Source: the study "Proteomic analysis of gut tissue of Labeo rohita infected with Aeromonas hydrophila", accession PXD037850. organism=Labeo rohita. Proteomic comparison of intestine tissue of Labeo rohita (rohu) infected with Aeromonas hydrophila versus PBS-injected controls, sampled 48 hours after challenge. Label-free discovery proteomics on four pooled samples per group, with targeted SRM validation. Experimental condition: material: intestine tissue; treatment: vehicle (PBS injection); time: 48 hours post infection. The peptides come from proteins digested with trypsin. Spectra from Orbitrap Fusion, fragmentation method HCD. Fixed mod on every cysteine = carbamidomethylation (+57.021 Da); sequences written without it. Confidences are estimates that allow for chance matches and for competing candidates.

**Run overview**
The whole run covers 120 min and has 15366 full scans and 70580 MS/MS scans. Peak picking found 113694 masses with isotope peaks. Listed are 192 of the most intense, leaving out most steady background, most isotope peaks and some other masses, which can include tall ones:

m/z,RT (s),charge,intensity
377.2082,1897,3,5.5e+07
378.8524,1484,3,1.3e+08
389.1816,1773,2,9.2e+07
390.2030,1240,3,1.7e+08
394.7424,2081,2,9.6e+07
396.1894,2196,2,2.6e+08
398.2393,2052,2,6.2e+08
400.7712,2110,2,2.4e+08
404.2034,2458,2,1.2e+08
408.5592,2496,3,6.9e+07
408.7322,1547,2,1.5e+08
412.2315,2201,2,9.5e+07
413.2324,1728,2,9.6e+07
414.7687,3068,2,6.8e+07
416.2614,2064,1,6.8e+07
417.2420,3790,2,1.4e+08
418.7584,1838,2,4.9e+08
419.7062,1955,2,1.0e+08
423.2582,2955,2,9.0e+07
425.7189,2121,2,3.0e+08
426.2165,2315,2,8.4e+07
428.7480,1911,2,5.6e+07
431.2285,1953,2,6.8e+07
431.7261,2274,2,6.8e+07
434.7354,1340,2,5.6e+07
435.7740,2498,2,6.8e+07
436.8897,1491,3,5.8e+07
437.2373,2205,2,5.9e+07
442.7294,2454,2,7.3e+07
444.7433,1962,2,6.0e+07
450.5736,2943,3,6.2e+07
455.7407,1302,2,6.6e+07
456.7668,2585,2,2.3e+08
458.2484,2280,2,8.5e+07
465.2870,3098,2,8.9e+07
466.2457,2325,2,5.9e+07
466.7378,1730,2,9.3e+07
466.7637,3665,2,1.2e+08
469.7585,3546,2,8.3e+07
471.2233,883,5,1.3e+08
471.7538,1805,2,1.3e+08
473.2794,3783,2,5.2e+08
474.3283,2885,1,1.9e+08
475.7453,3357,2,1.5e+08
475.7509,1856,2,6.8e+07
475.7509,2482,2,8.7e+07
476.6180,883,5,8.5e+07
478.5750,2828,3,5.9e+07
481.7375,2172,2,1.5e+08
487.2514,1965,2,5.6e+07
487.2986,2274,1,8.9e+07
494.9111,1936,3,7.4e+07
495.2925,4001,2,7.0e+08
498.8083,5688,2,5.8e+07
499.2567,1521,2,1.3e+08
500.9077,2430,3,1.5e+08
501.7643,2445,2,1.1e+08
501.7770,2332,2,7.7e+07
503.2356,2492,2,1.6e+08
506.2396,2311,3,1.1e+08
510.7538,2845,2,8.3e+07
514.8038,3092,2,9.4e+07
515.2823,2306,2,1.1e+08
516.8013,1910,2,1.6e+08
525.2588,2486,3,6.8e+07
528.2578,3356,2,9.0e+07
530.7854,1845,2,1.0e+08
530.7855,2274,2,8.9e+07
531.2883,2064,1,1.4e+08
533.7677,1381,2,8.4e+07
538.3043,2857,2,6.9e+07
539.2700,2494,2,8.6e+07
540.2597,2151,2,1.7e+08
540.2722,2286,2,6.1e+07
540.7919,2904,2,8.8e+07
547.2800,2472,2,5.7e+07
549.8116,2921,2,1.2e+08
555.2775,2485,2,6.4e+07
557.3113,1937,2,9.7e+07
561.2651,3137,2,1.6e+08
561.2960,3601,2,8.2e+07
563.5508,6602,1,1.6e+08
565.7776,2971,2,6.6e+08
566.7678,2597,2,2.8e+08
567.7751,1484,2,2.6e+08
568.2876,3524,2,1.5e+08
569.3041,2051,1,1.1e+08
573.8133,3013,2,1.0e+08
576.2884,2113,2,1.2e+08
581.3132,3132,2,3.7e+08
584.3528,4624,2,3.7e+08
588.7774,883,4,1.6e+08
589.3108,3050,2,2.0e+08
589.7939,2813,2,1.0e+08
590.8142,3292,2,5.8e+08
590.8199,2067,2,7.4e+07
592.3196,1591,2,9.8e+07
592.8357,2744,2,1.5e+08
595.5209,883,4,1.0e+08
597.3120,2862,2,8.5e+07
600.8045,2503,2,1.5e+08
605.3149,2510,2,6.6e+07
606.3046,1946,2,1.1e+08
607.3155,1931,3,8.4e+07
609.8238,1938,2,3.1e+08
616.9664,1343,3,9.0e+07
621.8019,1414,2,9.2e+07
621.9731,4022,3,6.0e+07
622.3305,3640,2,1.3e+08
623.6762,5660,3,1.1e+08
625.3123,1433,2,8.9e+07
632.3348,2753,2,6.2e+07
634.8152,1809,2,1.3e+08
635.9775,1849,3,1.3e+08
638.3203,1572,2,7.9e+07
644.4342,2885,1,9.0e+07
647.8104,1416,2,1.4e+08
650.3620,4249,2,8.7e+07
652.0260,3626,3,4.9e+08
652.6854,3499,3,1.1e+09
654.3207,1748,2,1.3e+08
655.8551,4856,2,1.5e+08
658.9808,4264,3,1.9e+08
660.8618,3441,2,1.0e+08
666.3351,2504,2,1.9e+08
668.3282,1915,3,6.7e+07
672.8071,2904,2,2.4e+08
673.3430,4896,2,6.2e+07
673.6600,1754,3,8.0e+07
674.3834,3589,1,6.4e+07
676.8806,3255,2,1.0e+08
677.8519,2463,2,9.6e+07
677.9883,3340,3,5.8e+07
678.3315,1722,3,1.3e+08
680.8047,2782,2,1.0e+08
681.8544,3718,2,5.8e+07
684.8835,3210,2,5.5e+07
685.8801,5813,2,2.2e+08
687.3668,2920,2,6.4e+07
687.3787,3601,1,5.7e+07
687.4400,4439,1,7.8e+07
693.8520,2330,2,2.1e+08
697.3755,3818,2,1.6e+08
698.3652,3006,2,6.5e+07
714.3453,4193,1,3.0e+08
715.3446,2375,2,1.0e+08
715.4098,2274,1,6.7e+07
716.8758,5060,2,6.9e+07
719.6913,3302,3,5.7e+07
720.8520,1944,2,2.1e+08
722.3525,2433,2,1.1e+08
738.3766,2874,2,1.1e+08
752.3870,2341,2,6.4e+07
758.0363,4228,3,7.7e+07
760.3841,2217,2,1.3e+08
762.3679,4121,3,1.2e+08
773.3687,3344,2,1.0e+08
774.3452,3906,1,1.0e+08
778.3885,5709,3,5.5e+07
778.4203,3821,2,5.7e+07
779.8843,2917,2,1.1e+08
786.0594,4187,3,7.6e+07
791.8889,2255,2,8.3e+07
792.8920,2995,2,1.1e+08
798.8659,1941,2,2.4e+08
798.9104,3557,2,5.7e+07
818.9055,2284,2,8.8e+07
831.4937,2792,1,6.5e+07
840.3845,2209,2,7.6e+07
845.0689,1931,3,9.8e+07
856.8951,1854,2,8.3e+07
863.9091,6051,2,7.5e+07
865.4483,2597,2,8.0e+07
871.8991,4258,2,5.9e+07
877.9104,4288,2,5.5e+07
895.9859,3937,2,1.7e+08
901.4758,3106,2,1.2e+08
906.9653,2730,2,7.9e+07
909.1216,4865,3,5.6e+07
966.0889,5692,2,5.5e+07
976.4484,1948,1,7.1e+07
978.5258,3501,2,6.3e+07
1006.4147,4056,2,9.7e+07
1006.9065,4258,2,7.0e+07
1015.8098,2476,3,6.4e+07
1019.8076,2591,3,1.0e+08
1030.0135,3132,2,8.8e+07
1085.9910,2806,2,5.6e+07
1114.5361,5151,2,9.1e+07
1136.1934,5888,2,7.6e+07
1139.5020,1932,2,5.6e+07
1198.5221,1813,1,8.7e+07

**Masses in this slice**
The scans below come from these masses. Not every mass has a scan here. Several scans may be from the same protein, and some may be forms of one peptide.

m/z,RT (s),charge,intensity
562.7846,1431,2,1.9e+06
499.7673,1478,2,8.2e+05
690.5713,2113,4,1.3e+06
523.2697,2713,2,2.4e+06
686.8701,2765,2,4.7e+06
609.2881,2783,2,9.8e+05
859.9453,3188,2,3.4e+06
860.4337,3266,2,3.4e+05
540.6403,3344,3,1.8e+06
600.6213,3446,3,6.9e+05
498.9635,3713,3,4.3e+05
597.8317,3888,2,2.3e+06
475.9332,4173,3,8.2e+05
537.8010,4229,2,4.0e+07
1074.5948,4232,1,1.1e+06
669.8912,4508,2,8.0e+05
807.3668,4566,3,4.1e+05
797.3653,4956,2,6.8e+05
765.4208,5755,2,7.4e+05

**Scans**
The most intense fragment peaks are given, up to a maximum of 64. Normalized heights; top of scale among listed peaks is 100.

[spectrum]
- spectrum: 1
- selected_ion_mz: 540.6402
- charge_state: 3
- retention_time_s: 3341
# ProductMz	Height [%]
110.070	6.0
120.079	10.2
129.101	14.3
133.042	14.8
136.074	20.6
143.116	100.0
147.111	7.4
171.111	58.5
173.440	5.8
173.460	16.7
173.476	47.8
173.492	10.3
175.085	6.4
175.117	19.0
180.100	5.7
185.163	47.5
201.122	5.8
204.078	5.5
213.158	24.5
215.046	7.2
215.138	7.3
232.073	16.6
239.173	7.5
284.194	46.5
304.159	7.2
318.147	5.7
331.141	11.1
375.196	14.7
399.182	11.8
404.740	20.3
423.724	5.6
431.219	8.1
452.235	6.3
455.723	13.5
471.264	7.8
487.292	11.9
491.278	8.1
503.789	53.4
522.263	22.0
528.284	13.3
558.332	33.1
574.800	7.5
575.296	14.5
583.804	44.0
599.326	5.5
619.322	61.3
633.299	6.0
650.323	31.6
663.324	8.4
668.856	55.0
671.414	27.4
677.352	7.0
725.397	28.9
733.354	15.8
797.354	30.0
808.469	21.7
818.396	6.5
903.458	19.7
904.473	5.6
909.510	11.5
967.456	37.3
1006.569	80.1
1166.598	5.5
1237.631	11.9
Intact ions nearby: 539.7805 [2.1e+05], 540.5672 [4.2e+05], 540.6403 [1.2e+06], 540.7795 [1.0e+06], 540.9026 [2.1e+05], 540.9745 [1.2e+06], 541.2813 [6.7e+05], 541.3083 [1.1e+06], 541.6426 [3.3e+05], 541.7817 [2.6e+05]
Peptide call: AVIVACPTHLAAQIR
Estimated confidence: 0.99
From: Amine oxidase (ROHU_025440, A0A498MFT1)
Fragment matches:
- a2, 143.12
- y9, 1006.57
- y11^2, 619.32
- b2, 171.11
- y12^2, 668.86
- y9^2, 503.79
- internal VI-28, 185.16
- b3, 284.19
- y10^2, 583.80
- y5, 558.33
- y13^2, 725.40
- y6, 671.41
- internal VI, 213.16
- y7, 808.47
- y7^2, 404.74
- y1, 175.12
- internal AC, 232.07
- immonium C(cam), 133.04
- y10-17^2, 575.30
- y4, 487.29
- y11, 1237.63
- y8, 909.51
- internal VAC, 331.14
- y10-18^2, 574.80
- immonium H, 110.07
- y10, 1166.60
- internal AC-28, 204.08
Probably mixed in: IGLM(ox)QFAER (2+, m/z 540.78): y2 304.16, y3 375.20, y4 522.26, y5 650.32, y6 797.35, y8 967.46

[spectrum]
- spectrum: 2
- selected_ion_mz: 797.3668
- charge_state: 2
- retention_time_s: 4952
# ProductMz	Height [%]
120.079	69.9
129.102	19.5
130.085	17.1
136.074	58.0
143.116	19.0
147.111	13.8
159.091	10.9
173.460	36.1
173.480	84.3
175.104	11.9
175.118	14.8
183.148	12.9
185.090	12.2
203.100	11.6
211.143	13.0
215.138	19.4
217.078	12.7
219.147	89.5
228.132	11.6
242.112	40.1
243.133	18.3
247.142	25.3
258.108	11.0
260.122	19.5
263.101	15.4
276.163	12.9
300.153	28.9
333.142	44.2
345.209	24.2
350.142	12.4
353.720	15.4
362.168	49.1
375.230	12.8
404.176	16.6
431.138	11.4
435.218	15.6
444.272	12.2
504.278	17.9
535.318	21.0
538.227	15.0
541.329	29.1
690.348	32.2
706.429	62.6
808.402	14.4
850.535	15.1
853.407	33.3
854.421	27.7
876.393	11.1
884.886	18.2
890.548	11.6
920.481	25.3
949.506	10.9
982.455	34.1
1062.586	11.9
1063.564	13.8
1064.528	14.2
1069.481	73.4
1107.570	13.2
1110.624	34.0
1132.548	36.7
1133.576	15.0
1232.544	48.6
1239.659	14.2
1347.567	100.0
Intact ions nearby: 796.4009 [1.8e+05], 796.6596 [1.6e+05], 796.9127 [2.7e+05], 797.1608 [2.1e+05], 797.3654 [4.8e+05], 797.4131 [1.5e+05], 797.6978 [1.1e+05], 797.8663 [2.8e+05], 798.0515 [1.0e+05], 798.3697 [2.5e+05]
Peptide call: VFDYSEYWEVTR
Estimated confidence: 0.99
From: Pyruvate carboxylase, mitochondrial (ROHU_020555, A0A498N5N1)
Fragment matches:
- y10, 1347.57
- a2, 219.15
- y8, 1069.48
- immonium F, 120.08
- immonium Y, 136.07
- b3, 362.17
- y9, 1232.54
- y7, 982.46
- y6, 853.41
- y5, 690.35
- b2, 247.14
- y4, 504.28
- internal FD, 263.10
- y1, 175.12
- y2, 276.16
- y3, 375.23
- internal SE, 217.08
- immonium W, 159.09
Probably mixed in: TTGIVMDSGDGVTHTVPIYEGYALPHAILR (4+, m/z 796.66): b2 203.10, b3 260.12, y6 706.43, y8 890.55, y10 1110.62

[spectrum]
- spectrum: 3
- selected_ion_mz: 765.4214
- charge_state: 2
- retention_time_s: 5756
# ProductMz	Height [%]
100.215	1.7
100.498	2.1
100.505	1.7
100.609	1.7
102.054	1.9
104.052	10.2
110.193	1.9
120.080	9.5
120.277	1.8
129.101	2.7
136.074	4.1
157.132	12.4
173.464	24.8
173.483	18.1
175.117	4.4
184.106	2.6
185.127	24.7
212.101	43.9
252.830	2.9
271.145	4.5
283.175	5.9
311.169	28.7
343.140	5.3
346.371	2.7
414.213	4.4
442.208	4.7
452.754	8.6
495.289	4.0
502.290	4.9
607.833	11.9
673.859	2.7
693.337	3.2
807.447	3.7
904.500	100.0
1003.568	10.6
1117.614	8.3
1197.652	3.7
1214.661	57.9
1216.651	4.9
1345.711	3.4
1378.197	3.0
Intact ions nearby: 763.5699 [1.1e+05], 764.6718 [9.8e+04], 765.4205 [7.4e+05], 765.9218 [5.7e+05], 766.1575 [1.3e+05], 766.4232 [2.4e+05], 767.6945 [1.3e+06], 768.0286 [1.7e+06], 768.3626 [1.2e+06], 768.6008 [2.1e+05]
Peptide call: ALMPNVPFQMLLR
Estimated confidence: 0.99
From: Pyruvate carboxylase, mitochondrial (ROHU_020555, A0A498N5N1)
Fragment matches:
- y7, 904.50
- y10, 1214.66
- internal PN, 212.10
- internal PNV, 311.17
- b2, 185.13
- a2, 157.13
- y10^2, 607.83
- y8, 1003.57
- immonium M, 104.05
- immonium F, 120.08
- y7^2, 452.75
- y9, 1117.61
- internal MPN, 343.14
- y8^2, 502.29
- internal MPNV, 442.21
- y1, 175.12
- y6, 807.45
- y11, 1345.71
- internal PN-28, 184.11

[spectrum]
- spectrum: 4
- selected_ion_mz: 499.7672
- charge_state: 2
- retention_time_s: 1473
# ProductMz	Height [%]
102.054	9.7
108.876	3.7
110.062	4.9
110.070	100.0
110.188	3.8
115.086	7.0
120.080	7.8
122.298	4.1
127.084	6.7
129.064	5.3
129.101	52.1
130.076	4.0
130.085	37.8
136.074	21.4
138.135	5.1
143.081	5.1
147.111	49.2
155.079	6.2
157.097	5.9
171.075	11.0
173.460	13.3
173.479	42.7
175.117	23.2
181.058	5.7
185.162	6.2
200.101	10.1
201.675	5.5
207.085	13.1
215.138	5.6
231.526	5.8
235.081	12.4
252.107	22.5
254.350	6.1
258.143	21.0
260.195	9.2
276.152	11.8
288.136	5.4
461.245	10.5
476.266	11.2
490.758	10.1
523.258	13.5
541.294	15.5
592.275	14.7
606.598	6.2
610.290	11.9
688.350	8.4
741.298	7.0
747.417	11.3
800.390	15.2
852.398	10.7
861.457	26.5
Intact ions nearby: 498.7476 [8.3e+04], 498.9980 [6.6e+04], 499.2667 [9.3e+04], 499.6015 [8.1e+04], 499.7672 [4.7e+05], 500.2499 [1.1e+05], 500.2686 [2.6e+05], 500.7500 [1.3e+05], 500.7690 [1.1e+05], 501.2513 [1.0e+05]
Peptide call: HNTGISLEK
Estimated confidence: 0.99
From: Pyruvate carboxylase, mitochondrial (ROHU_020555, A0A498N5N1)
Fragment matches:
- immonium H, 110.07
- y1-18, 129.10
- y1, 147.11
- y1-17, 130.09
- y8, 861.46
- b2, 252.11
- y2-18, 258.14
- b6-18, 592.28
- b5, 523.26
- b2-17, 235.08
- b6, 610.29
- y2, 276.15
- y7, 747.42
- y4, 476.27
- parent-18^2, 490.76
- immonium E, 102.05

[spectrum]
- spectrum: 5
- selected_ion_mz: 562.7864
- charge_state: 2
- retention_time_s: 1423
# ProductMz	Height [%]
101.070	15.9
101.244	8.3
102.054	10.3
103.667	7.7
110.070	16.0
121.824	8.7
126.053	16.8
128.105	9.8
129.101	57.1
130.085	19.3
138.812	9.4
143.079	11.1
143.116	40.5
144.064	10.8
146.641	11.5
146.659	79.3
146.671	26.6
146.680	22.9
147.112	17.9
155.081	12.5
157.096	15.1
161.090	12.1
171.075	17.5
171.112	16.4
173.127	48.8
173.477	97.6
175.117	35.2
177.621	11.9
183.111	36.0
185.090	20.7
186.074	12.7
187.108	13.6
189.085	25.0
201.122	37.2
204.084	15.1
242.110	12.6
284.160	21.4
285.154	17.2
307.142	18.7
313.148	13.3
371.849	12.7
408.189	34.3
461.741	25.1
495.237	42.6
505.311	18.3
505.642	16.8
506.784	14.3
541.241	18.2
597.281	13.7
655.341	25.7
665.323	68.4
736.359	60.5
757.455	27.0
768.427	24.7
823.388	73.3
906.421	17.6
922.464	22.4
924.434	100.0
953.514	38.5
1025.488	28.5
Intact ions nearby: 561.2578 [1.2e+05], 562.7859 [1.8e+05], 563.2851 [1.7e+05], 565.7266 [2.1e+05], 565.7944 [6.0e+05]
Peptide call: VTTSAGTVTCK
Estimated confidence: 0.99
From: Amine oxidase (ROHU_025440, A0A498MFT1)
Fragment matches:
- y9, 924.43
- y8, 823.39
- y6, 665.32
- y7, 736.36
- y1-18, 129.10
- a2, 173.13
- b2, 201.12
- b2-18, 183.11
- y3, 408.19
- y10, 1025.49
- b3-18, 284.16
- y1-17, 130.09
- y2, 307.14
- y1, 147.11
- y9-18, 906.42

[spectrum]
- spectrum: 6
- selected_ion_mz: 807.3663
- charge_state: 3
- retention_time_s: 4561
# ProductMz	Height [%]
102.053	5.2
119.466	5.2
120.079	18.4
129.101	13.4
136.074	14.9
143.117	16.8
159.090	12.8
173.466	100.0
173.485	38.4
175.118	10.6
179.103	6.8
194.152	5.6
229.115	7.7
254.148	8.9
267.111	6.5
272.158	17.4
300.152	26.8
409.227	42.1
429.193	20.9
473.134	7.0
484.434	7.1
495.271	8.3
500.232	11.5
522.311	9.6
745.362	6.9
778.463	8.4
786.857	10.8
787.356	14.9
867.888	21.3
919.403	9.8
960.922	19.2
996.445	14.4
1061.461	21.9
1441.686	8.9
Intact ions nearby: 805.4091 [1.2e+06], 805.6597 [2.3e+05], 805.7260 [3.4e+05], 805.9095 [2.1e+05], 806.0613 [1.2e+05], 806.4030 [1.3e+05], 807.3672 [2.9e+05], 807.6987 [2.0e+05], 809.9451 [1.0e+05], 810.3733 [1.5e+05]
Peptide call: (ac)-SGIEAWYMDESSEDQKLPHR
Estimated confidence: 0.90
From: 1,2-dihydroxy-3-keto-5-methylthiopentene dioxygenase (H4Q32_011528, A0ABQ8LVV5)
Fragment matches:
- y3, 409.23
- b3, 300.15
- y14^2, 867.89
- b4, 429.19
- y15^2, 960.92
- a3, 272.16
- immonium Y, 136.07
- y16^2, 996.45
- immonium W, 159.09
- b5, 500.23
- y1, 175.12
- y4, 522.31
- y6, 778.46
- a1, 102.05

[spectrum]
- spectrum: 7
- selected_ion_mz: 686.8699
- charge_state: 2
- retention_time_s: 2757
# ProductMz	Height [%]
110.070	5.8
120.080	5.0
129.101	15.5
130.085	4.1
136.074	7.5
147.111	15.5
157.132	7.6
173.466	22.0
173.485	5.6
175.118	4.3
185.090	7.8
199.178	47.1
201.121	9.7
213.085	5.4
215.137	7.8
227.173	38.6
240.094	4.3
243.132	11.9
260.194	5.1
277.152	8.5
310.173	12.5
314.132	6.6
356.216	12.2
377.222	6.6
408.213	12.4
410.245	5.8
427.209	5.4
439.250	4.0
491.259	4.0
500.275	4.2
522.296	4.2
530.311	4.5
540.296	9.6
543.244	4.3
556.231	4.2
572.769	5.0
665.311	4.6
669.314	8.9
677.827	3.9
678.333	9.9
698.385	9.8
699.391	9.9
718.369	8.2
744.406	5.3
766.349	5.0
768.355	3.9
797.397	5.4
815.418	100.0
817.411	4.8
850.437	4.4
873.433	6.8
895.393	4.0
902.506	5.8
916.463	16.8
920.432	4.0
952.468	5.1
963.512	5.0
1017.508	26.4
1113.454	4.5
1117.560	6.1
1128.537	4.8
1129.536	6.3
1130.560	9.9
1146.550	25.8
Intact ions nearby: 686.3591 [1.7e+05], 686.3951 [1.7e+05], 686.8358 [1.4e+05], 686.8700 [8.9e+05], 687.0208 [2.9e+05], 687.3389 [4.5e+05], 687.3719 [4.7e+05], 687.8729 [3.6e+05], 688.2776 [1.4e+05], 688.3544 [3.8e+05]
Peptide call: LLETTPGSGQELK
Estimated confidence: 0.99
From: Amine oxidase (ROHU_025440, A0A498MFT1)
Fragment matches:
- y8, 815.42
- a2, 199.18
- b2, 227.17
- y10, 1017.51
- y11, 1146.55
- y9, 916.46
- y1, 147.11
- y1-18, 129.10
- y8^2, 408.21
- b3, 356.22
- internal LE, 243.13
- b5-18, 540.30
- y7, 718.37
- internal LE-28, 215.14
- y11-18 iso1, 1129.54
- y2, 260.19
- y11-18, 1128.54
- internal PGSGQE, 556.23
- y1-17, 130.09
- b4-18, 439.25

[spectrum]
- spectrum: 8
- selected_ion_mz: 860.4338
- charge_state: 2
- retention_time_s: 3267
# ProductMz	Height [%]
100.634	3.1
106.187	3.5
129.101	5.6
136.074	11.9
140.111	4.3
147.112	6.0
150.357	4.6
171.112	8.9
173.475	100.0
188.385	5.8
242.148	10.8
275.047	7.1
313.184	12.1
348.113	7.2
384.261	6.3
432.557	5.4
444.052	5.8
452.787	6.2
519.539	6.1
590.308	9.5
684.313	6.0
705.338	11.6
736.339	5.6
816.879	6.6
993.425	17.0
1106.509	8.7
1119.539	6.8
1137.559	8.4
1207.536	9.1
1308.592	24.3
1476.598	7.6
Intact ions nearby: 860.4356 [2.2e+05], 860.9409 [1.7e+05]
Peptide call: LGAAVTTICQN(deam)SENIK
Estimated confidence: 0.90
From: Amine oxidase (ROHU_025440, A0A498MFT1)
Fragment matches:
- y11, 1308.59
- y8, 993.43
- b4, 313.18
- y6, 705.34
- b3, 242.15
- y5, 590.31
- b2, 171.11
- y9, 1106.51
- y1, 147.11
- y1-18, 129.10

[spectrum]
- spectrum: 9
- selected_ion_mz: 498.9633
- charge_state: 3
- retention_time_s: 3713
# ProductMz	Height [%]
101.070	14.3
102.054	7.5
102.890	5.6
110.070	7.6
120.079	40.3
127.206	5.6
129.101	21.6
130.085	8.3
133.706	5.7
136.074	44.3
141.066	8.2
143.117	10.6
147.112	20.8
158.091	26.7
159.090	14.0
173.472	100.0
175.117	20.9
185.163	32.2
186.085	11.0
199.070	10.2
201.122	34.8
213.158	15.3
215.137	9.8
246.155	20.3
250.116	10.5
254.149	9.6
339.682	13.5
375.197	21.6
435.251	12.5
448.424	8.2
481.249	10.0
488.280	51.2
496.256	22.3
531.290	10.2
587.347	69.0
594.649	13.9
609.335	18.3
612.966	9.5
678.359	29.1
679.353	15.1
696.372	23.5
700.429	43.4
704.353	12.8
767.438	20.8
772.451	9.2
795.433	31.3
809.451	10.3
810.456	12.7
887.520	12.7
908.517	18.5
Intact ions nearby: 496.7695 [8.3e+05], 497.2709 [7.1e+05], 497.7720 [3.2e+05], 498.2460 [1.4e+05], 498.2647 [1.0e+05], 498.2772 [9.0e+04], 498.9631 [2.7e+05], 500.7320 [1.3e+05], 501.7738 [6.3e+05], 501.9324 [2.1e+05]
Peptide call: RNPQLSVLVLEAR
Estimated confidence: 0.99
From: Amine oxidase (ROHU_025440, A0A498MFT1)
Fragment matches:
- y5, 587.35
- y4, 488.28
- y6, 700.43
- internal LS, 201.12
- internal VL-28, 185.16
- b7, 795.43
- b6-18, 678.36
- y1-17, 158.09
- b6, 696.37
- b4, 496.26
- y3, 375.20
- y1, 175.12
- y2, 246.16
- b8, 908.52
- b5, 609.34
- internal VL, 213.16
- b6-17, 679.35
- immonium Q, 101.07
- b6-18^2, 339.68
- y8-17^2, 435.25
- immonium E, 102.05

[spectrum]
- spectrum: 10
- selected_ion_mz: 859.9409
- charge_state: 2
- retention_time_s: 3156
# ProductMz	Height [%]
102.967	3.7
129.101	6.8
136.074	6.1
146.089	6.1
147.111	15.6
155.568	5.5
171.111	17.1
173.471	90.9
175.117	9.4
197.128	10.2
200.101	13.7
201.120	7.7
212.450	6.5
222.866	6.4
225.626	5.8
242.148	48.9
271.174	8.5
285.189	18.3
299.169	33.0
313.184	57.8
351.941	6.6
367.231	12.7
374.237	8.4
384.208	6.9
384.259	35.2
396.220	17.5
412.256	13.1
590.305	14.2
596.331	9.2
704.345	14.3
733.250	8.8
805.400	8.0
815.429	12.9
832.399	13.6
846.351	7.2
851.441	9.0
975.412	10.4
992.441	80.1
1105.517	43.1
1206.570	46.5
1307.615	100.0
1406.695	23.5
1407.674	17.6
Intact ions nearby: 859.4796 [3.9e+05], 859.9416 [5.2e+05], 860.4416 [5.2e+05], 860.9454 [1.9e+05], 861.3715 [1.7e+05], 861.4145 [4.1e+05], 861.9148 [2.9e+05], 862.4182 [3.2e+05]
Relative to scan 8, this peptide measures about 0.99 Da lighter. Recurring here: that scan's b2, b3, b4, y1 and y5. Moved by the same mass: scan 8's y6 to 704.35, y8 to 992.44, y9 to 1105.52, y11 to 1307.62.
Peptide call: LGAAVTTICQNSENIK
Estimated confidence: 0.99
From: Amine oxidase (ROHU_025440, A0A498MFT1)
Fragment matches:
- y11, 1307.62
- y8, 992.44
- b4, 313.18
- b3, 242.15
- y10, 1206.57
- y9, 1105.52
- a5, 384.26
- internal GAAV, 299.17
- y12, 1406.70
- a4, 285.19
- b2, 171.11
- y1, 147.11
- y6, 704.35
- y5, 590.31
- internal GAA, 200.10
- y7, 832.40
- b5, 412.26
- y8-17, 975.41
- b7-18, 596.33
- y3, 374.24
- internal VT, 201.12
- y1-18, 129.10

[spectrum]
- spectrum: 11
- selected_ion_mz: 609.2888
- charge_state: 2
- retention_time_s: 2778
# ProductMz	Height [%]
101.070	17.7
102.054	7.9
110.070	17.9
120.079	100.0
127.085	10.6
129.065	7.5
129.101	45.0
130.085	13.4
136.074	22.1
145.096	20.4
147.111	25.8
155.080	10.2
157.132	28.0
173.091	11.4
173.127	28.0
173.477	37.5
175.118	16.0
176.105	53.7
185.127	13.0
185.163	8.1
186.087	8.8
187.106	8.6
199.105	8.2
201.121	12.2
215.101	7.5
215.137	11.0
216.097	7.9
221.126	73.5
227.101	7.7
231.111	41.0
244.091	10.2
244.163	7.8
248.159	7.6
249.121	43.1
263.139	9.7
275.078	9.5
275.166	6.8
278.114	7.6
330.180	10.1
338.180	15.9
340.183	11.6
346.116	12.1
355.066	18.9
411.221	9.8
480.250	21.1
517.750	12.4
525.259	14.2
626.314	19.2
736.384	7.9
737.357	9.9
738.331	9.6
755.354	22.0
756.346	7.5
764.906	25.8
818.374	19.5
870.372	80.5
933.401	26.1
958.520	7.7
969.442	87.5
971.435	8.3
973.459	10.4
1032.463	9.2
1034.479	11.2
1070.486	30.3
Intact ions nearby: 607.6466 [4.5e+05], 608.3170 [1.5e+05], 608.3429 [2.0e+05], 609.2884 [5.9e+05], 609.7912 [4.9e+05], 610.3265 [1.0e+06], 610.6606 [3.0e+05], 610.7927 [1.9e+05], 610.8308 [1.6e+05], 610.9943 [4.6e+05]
Peptide call: FTVDETNYTK
Estimated confidence: 0.99
From: 1,2-dihydroxy-3-keto-5-methylthiopentene dioxygenase (H4Q32_011528, A0ABQ8LVV5)
Fragment matches:
- immonium F, 120.08
- y8, 969.44
- y7, 870.37
- a2, 221.13
- y1-18, 129.10
- b2, 249.12
- b2-18, 231.11
- y9, 1070.49
- internal TV-28, 173.13
- y1, 147.11
- immonium Y, 136.07
- y6, 755.35
- y5, 626.31
- y4, 525.26
- y1-17, 130.09
- internal TV, 201.12
- b3-18, 330.18
- y3, 411.22
- y6-17, 738.33
- internal VD-28, 187.11
- internal TN, 216.10
- immonium E, 102.05
- y2, 248.16
- internal VD, 215.10

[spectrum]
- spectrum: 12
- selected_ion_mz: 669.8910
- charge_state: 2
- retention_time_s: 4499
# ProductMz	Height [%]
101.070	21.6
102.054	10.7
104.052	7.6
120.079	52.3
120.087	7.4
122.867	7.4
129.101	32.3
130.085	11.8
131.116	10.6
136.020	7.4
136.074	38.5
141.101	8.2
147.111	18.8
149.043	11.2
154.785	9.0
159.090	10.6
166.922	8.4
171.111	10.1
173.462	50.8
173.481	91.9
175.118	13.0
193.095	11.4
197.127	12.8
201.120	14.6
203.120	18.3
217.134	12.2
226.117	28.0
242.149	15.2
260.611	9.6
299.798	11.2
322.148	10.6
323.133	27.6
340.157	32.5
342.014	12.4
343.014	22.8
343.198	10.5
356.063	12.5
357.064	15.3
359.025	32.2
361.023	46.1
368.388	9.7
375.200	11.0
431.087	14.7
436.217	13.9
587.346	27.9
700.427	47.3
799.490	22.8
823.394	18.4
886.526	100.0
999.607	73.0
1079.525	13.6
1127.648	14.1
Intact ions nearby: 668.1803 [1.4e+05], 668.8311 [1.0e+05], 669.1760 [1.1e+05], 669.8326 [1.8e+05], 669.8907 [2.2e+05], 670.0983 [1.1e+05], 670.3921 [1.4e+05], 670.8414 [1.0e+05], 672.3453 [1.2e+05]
Compared with scan 9, this peptide measures about 156.10 Da lighter. Shared peaks include scan 9's y1, y3, y5 and y6. Shifted by that mass: that scan's b4 to 340.16 (b3 here).
Peptide call: NPQLSVLVLEAR
Estimated confidence: 0.99
From: Amine oxidase (ROHU_025440, A0A498MFT1)
Fragment matches:
- y8, 886.53
- y9, 999.61
- y6, 700.43
- b3, 340.16
- y5, 587.35
- b3-17, 323.13
- y7, 799.49
- immonium Q, 101.07
- y10, 1127.65
- b4-17, 436.22
- y1, 175.12
- y3, 375.20
- immonium E, 102.05
- b3-18, 322.15

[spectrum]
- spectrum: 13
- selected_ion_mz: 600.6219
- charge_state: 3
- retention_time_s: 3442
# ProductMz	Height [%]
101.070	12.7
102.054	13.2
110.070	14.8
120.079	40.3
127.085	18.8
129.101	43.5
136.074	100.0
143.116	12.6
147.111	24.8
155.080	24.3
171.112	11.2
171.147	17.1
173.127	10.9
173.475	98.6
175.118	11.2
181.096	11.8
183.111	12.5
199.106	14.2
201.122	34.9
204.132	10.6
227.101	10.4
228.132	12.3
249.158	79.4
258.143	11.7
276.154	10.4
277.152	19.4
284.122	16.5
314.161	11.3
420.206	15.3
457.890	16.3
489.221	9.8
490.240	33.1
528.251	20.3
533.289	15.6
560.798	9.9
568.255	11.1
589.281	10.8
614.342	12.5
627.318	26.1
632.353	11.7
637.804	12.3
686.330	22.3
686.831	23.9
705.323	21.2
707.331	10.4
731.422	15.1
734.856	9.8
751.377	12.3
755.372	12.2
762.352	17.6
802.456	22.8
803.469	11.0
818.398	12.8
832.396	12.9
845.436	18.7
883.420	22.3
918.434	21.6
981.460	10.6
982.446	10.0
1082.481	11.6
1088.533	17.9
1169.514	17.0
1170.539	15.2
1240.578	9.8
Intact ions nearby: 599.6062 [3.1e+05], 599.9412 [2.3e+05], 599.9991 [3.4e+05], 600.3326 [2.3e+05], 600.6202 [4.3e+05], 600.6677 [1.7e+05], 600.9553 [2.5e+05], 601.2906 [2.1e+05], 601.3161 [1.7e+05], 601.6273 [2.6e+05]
Peptide call: YLGPEASTYIHYEEK
Estimated confidence: 0.99
From: Amine oxidase (ROHU_025440, A0A498MFT1)
Fragment matches:
- immonium Y, 136.07
- a2, 249.16
- y1-18, 129.10
- y1, 147.11
- y5, 705.32
- b2, 277.15
- y13^2, 762.35
- internal GPE, 284.12
- immonium H, 110.07
- immonium E, 102.05
- y6, 818.40
- y2-18, 258.14
- y4, 568.26
- y7, 981.46
- y2, 276.15
- b9, 982.45
- y10, 1240.58
Probably mixed in: RDQQVQQIAVVITDGK (3+, m/z 600.00): y2 204.13, y4 420.21, b4 528.25, y5 533.29, b5 627.32, y6 632.35, y7 731.42, b6 755.37

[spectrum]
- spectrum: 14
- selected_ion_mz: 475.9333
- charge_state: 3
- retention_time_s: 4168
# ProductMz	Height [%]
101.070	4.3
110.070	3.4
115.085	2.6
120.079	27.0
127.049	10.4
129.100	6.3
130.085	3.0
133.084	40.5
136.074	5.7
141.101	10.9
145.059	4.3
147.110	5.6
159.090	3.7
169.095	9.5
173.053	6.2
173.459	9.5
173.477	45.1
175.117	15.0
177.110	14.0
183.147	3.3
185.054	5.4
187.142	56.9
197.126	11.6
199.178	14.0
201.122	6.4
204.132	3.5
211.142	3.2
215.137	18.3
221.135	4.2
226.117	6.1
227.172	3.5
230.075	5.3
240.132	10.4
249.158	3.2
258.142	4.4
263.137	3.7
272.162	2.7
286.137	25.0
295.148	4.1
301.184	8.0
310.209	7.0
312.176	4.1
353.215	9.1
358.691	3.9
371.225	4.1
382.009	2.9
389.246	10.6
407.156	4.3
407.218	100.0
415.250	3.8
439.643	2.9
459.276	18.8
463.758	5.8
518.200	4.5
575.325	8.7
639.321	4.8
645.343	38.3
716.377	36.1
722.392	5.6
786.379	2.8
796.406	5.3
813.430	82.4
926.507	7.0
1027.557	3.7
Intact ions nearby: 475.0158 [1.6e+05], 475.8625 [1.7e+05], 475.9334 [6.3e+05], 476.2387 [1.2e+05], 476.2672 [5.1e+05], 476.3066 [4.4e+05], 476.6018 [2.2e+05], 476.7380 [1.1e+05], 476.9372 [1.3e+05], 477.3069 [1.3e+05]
Peptide call: GDLITLPAGIYHR
Estimated confidence: 0.99
From: 1,2-dihydroxy-3-keto-5-methylthiopentene dioxygenase (H4Q32_011528, A0ABQ8LVV5)
Fragment matches:
- y7^2, 407.22
- y7, 813.43
- internal IT-28, 187.14
- y5, 645.34
- y6, 716.38
- b3, 286.14
- internal IT, 215.14
- y1, 175.12
- internal LI-28, 199.18
- internal IT-18, 197.13
- internal PA-28, 141.10
- internal PA, 169.10
- y8, 926.51
- b2, 173.05
- internal PAG, 226.12
- y8^2, 463.76
- immonium Y, 136.07
- y7-17, 796.41
- internal PAGIYH, 639.32
- a3, 258.14
- a2, 145.06
- y2-17, 295.15
- y2, 312.18
- y6^2, 358.69
- y9, 1027.56
- internal LI, 227.17
- immonium H, 110.07
- internal LP-28, 183.15
- internal LP, 211.14

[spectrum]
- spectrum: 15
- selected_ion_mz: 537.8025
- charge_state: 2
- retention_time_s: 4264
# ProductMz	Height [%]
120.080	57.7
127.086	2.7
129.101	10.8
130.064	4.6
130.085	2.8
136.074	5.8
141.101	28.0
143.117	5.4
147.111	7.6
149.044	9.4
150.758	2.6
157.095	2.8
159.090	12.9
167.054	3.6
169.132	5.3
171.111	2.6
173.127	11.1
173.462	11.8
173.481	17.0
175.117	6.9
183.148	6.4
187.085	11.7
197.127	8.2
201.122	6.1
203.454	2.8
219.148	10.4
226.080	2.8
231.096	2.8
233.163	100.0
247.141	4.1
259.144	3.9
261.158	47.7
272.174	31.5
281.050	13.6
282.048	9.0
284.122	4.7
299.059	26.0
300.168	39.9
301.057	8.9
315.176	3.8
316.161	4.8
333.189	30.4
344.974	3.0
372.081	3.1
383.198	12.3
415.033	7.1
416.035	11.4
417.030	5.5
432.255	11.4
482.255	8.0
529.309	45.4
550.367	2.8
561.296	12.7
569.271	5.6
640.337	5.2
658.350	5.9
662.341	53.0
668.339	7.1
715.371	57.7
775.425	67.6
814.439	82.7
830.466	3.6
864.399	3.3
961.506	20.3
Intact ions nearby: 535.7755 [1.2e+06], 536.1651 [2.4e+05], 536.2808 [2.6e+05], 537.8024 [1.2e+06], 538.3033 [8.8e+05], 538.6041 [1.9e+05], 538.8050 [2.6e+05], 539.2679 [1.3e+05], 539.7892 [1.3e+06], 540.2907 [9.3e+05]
Peptide call: LFVGEPVWK
Estimated confidence: 0.99
From: 1,2-dihydroxy-3-keto-5-methylthiopentene dioxygenase (H4Q32_011528, A0ABQ8LVV5)
Fragment matches:
- a2, 233.16
- y7, 814.44
- immonium F, 120.08
- y6, 715.37
- b2, 261.16
- y4, 529.31
- y2, 333.19
- y8, 961.51
- immonium W, 159.09
- y3, 432.26
- y1-18, 129.10
- internal FV-28, 219.15
- internal PV, 197.13
- y1, 147.11
- y5, 658.35
- internal PV-28, 169.13
- y5-18, 640.34
- y2-17, 316.16
- internal GEP, 284.12
- internal FV, 247.14
- internal VG, 157.10
- y1-17, 130.09

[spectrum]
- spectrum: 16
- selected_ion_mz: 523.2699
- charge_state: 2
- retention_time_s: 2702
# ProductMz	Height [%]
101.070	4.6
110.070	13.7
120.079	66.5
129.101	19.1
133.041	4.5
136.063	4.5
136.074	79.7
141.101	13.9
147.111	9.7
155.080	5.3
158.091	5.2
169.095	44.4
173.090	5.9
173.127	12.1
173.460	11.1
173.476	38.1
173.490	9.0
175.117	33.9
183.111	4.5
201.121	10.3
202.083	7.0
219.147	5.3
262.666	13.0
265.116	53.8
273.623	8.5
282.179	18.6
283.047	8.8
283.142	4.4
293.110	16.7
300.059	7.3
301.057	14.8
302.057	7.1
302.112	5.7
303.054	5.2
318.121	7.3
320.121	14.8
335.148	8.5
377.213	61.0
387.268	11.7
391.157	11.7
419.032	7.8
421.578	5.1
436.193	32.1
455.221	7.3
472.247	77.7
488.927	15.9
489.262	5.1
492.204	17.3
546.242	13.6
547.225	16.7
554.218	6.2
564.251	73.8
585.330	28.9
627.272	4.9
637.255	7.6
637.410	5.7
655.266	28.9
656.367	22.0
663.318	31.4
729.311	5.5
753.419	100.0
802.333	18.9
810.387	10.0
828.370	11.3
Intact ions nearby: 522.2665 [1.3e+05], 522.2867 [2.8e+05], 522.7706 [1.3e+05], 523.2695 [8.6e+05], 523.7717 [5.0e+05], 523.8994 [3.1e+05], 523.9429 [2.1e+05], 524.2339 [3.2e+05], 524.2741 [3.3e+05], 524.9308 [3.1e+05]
Peptide call: YEPALPAER
Estimated confidence: 0.99
From: Amine oxidase (ROHU_025440, A0A498MFT1)
Fragment matches:
- y7, 753.42
- immonium Y, 136.07
- y4, 472.25
- y7^2, 377.21
- a2, 265.12
- y1, 175.12
- y5, 585.33
- y6, 656.37
- internal PAL, 282.18
- b2, 293.11
- y4-17, 455.22
- y1-17, 158.09

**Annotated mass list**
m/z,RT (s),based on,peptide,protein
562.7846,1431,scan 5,VTTSAGTVTCK,Amine oxidase (A0A498MFT1)
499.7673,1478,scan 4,HNTGISLEK,"Pyruvate carboxylase, mitochondrial (A0A498N5N1)"
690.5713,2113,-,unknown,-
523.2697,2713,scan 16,YEPALPAER,Amine oxidase (A0A498MFT1)
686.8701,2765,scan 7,LLETTPGSGQELK,Amine oxidase (A0A498MFT1)
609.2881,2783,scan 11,FTVDETNYTK,"1,2-dihydroxy-3-keto-5-methylthiopentene dioxygenase (A0ABQ8LVV5)"
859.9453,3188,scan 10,LGAAVTTICQNSENIK,Amine oxidase (A0A498MFT1)
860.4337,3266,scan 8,LGAAVTTICQN(deam)SENIK,Amine oxidase (A0A498MFT1)
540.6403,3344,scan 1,AVIVACPTHLAAQIR,Amine oxidase (A0A498MFT1)
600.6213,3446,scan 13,YLGPEASTYIHYEEK,Amine oxidase (A0A498MFT1)
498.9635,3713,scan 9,RNPQLSVLVLEAR,Amine oxidase (A0A498MFT1)
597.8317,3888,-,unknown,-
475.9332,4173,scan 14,GDLITLPAGIYHR,"1,2-dihydroxy-3-keto-5-methylthiopentene dioxygenase (A0ABQ8LVV5)"
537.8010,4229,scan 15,LFVGEPVWK,"1,2-dihydroxy-3-keto-5-methylthiopentene dioxygenase (A0ABQ8LVV5)"
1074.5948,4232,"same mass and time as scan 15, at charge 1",LFVGEPVWK,"1,2-dihydroxy-3-keto-5-methylthiopentene dioxygenase (A0ABQ8LVV5)"
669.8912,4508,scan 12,NPQLSVLVLEAR,Amine oxidase (A0A498MFT1)
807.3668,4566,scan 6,(ac)-SGIEAWYMDESSEDQKLPHR,"1,2-dihydroxy-3-keto-5-methylthiopentene dioxygenase (A0ABQ8LVV5)"
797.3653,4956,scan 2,VFDYSEYWEVTR,"Pyruvate carboxylase, mitochondrial (A0A498N5N1)"
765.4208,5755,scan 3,ALMPNVPFQMLLR,"Pyruvate carboxylase, mitochondrial (A0A498N5N1)"

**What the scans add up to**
- Scans 1, 5, 7, 8, 9, 10, 12, 13 and 16: 8 peptides of Amine oxidase (ROHU_025440, A0A498MFT1). These scans cover residues 27-39, 206-218, 247-297 and 333-347 of its 477 residues.
- Scans 2, 3 and 4: 3 peptides of Pyruvate carboxylase, mitochondrial (ROHU_020555, A0A498N5N1). These scans cover residues 194-206 and 373-393 of its 722 residues.
- Scans 6, 11, 14 and 15: 4 peptides of 1,2-dihydroxy-3-keto-5-methylthiopentene dioxygenase (H4Q32_011528, A0ABQ8LVV5). These scans cover residues 2-21, 124-146 and 150-158 of its 180 residues.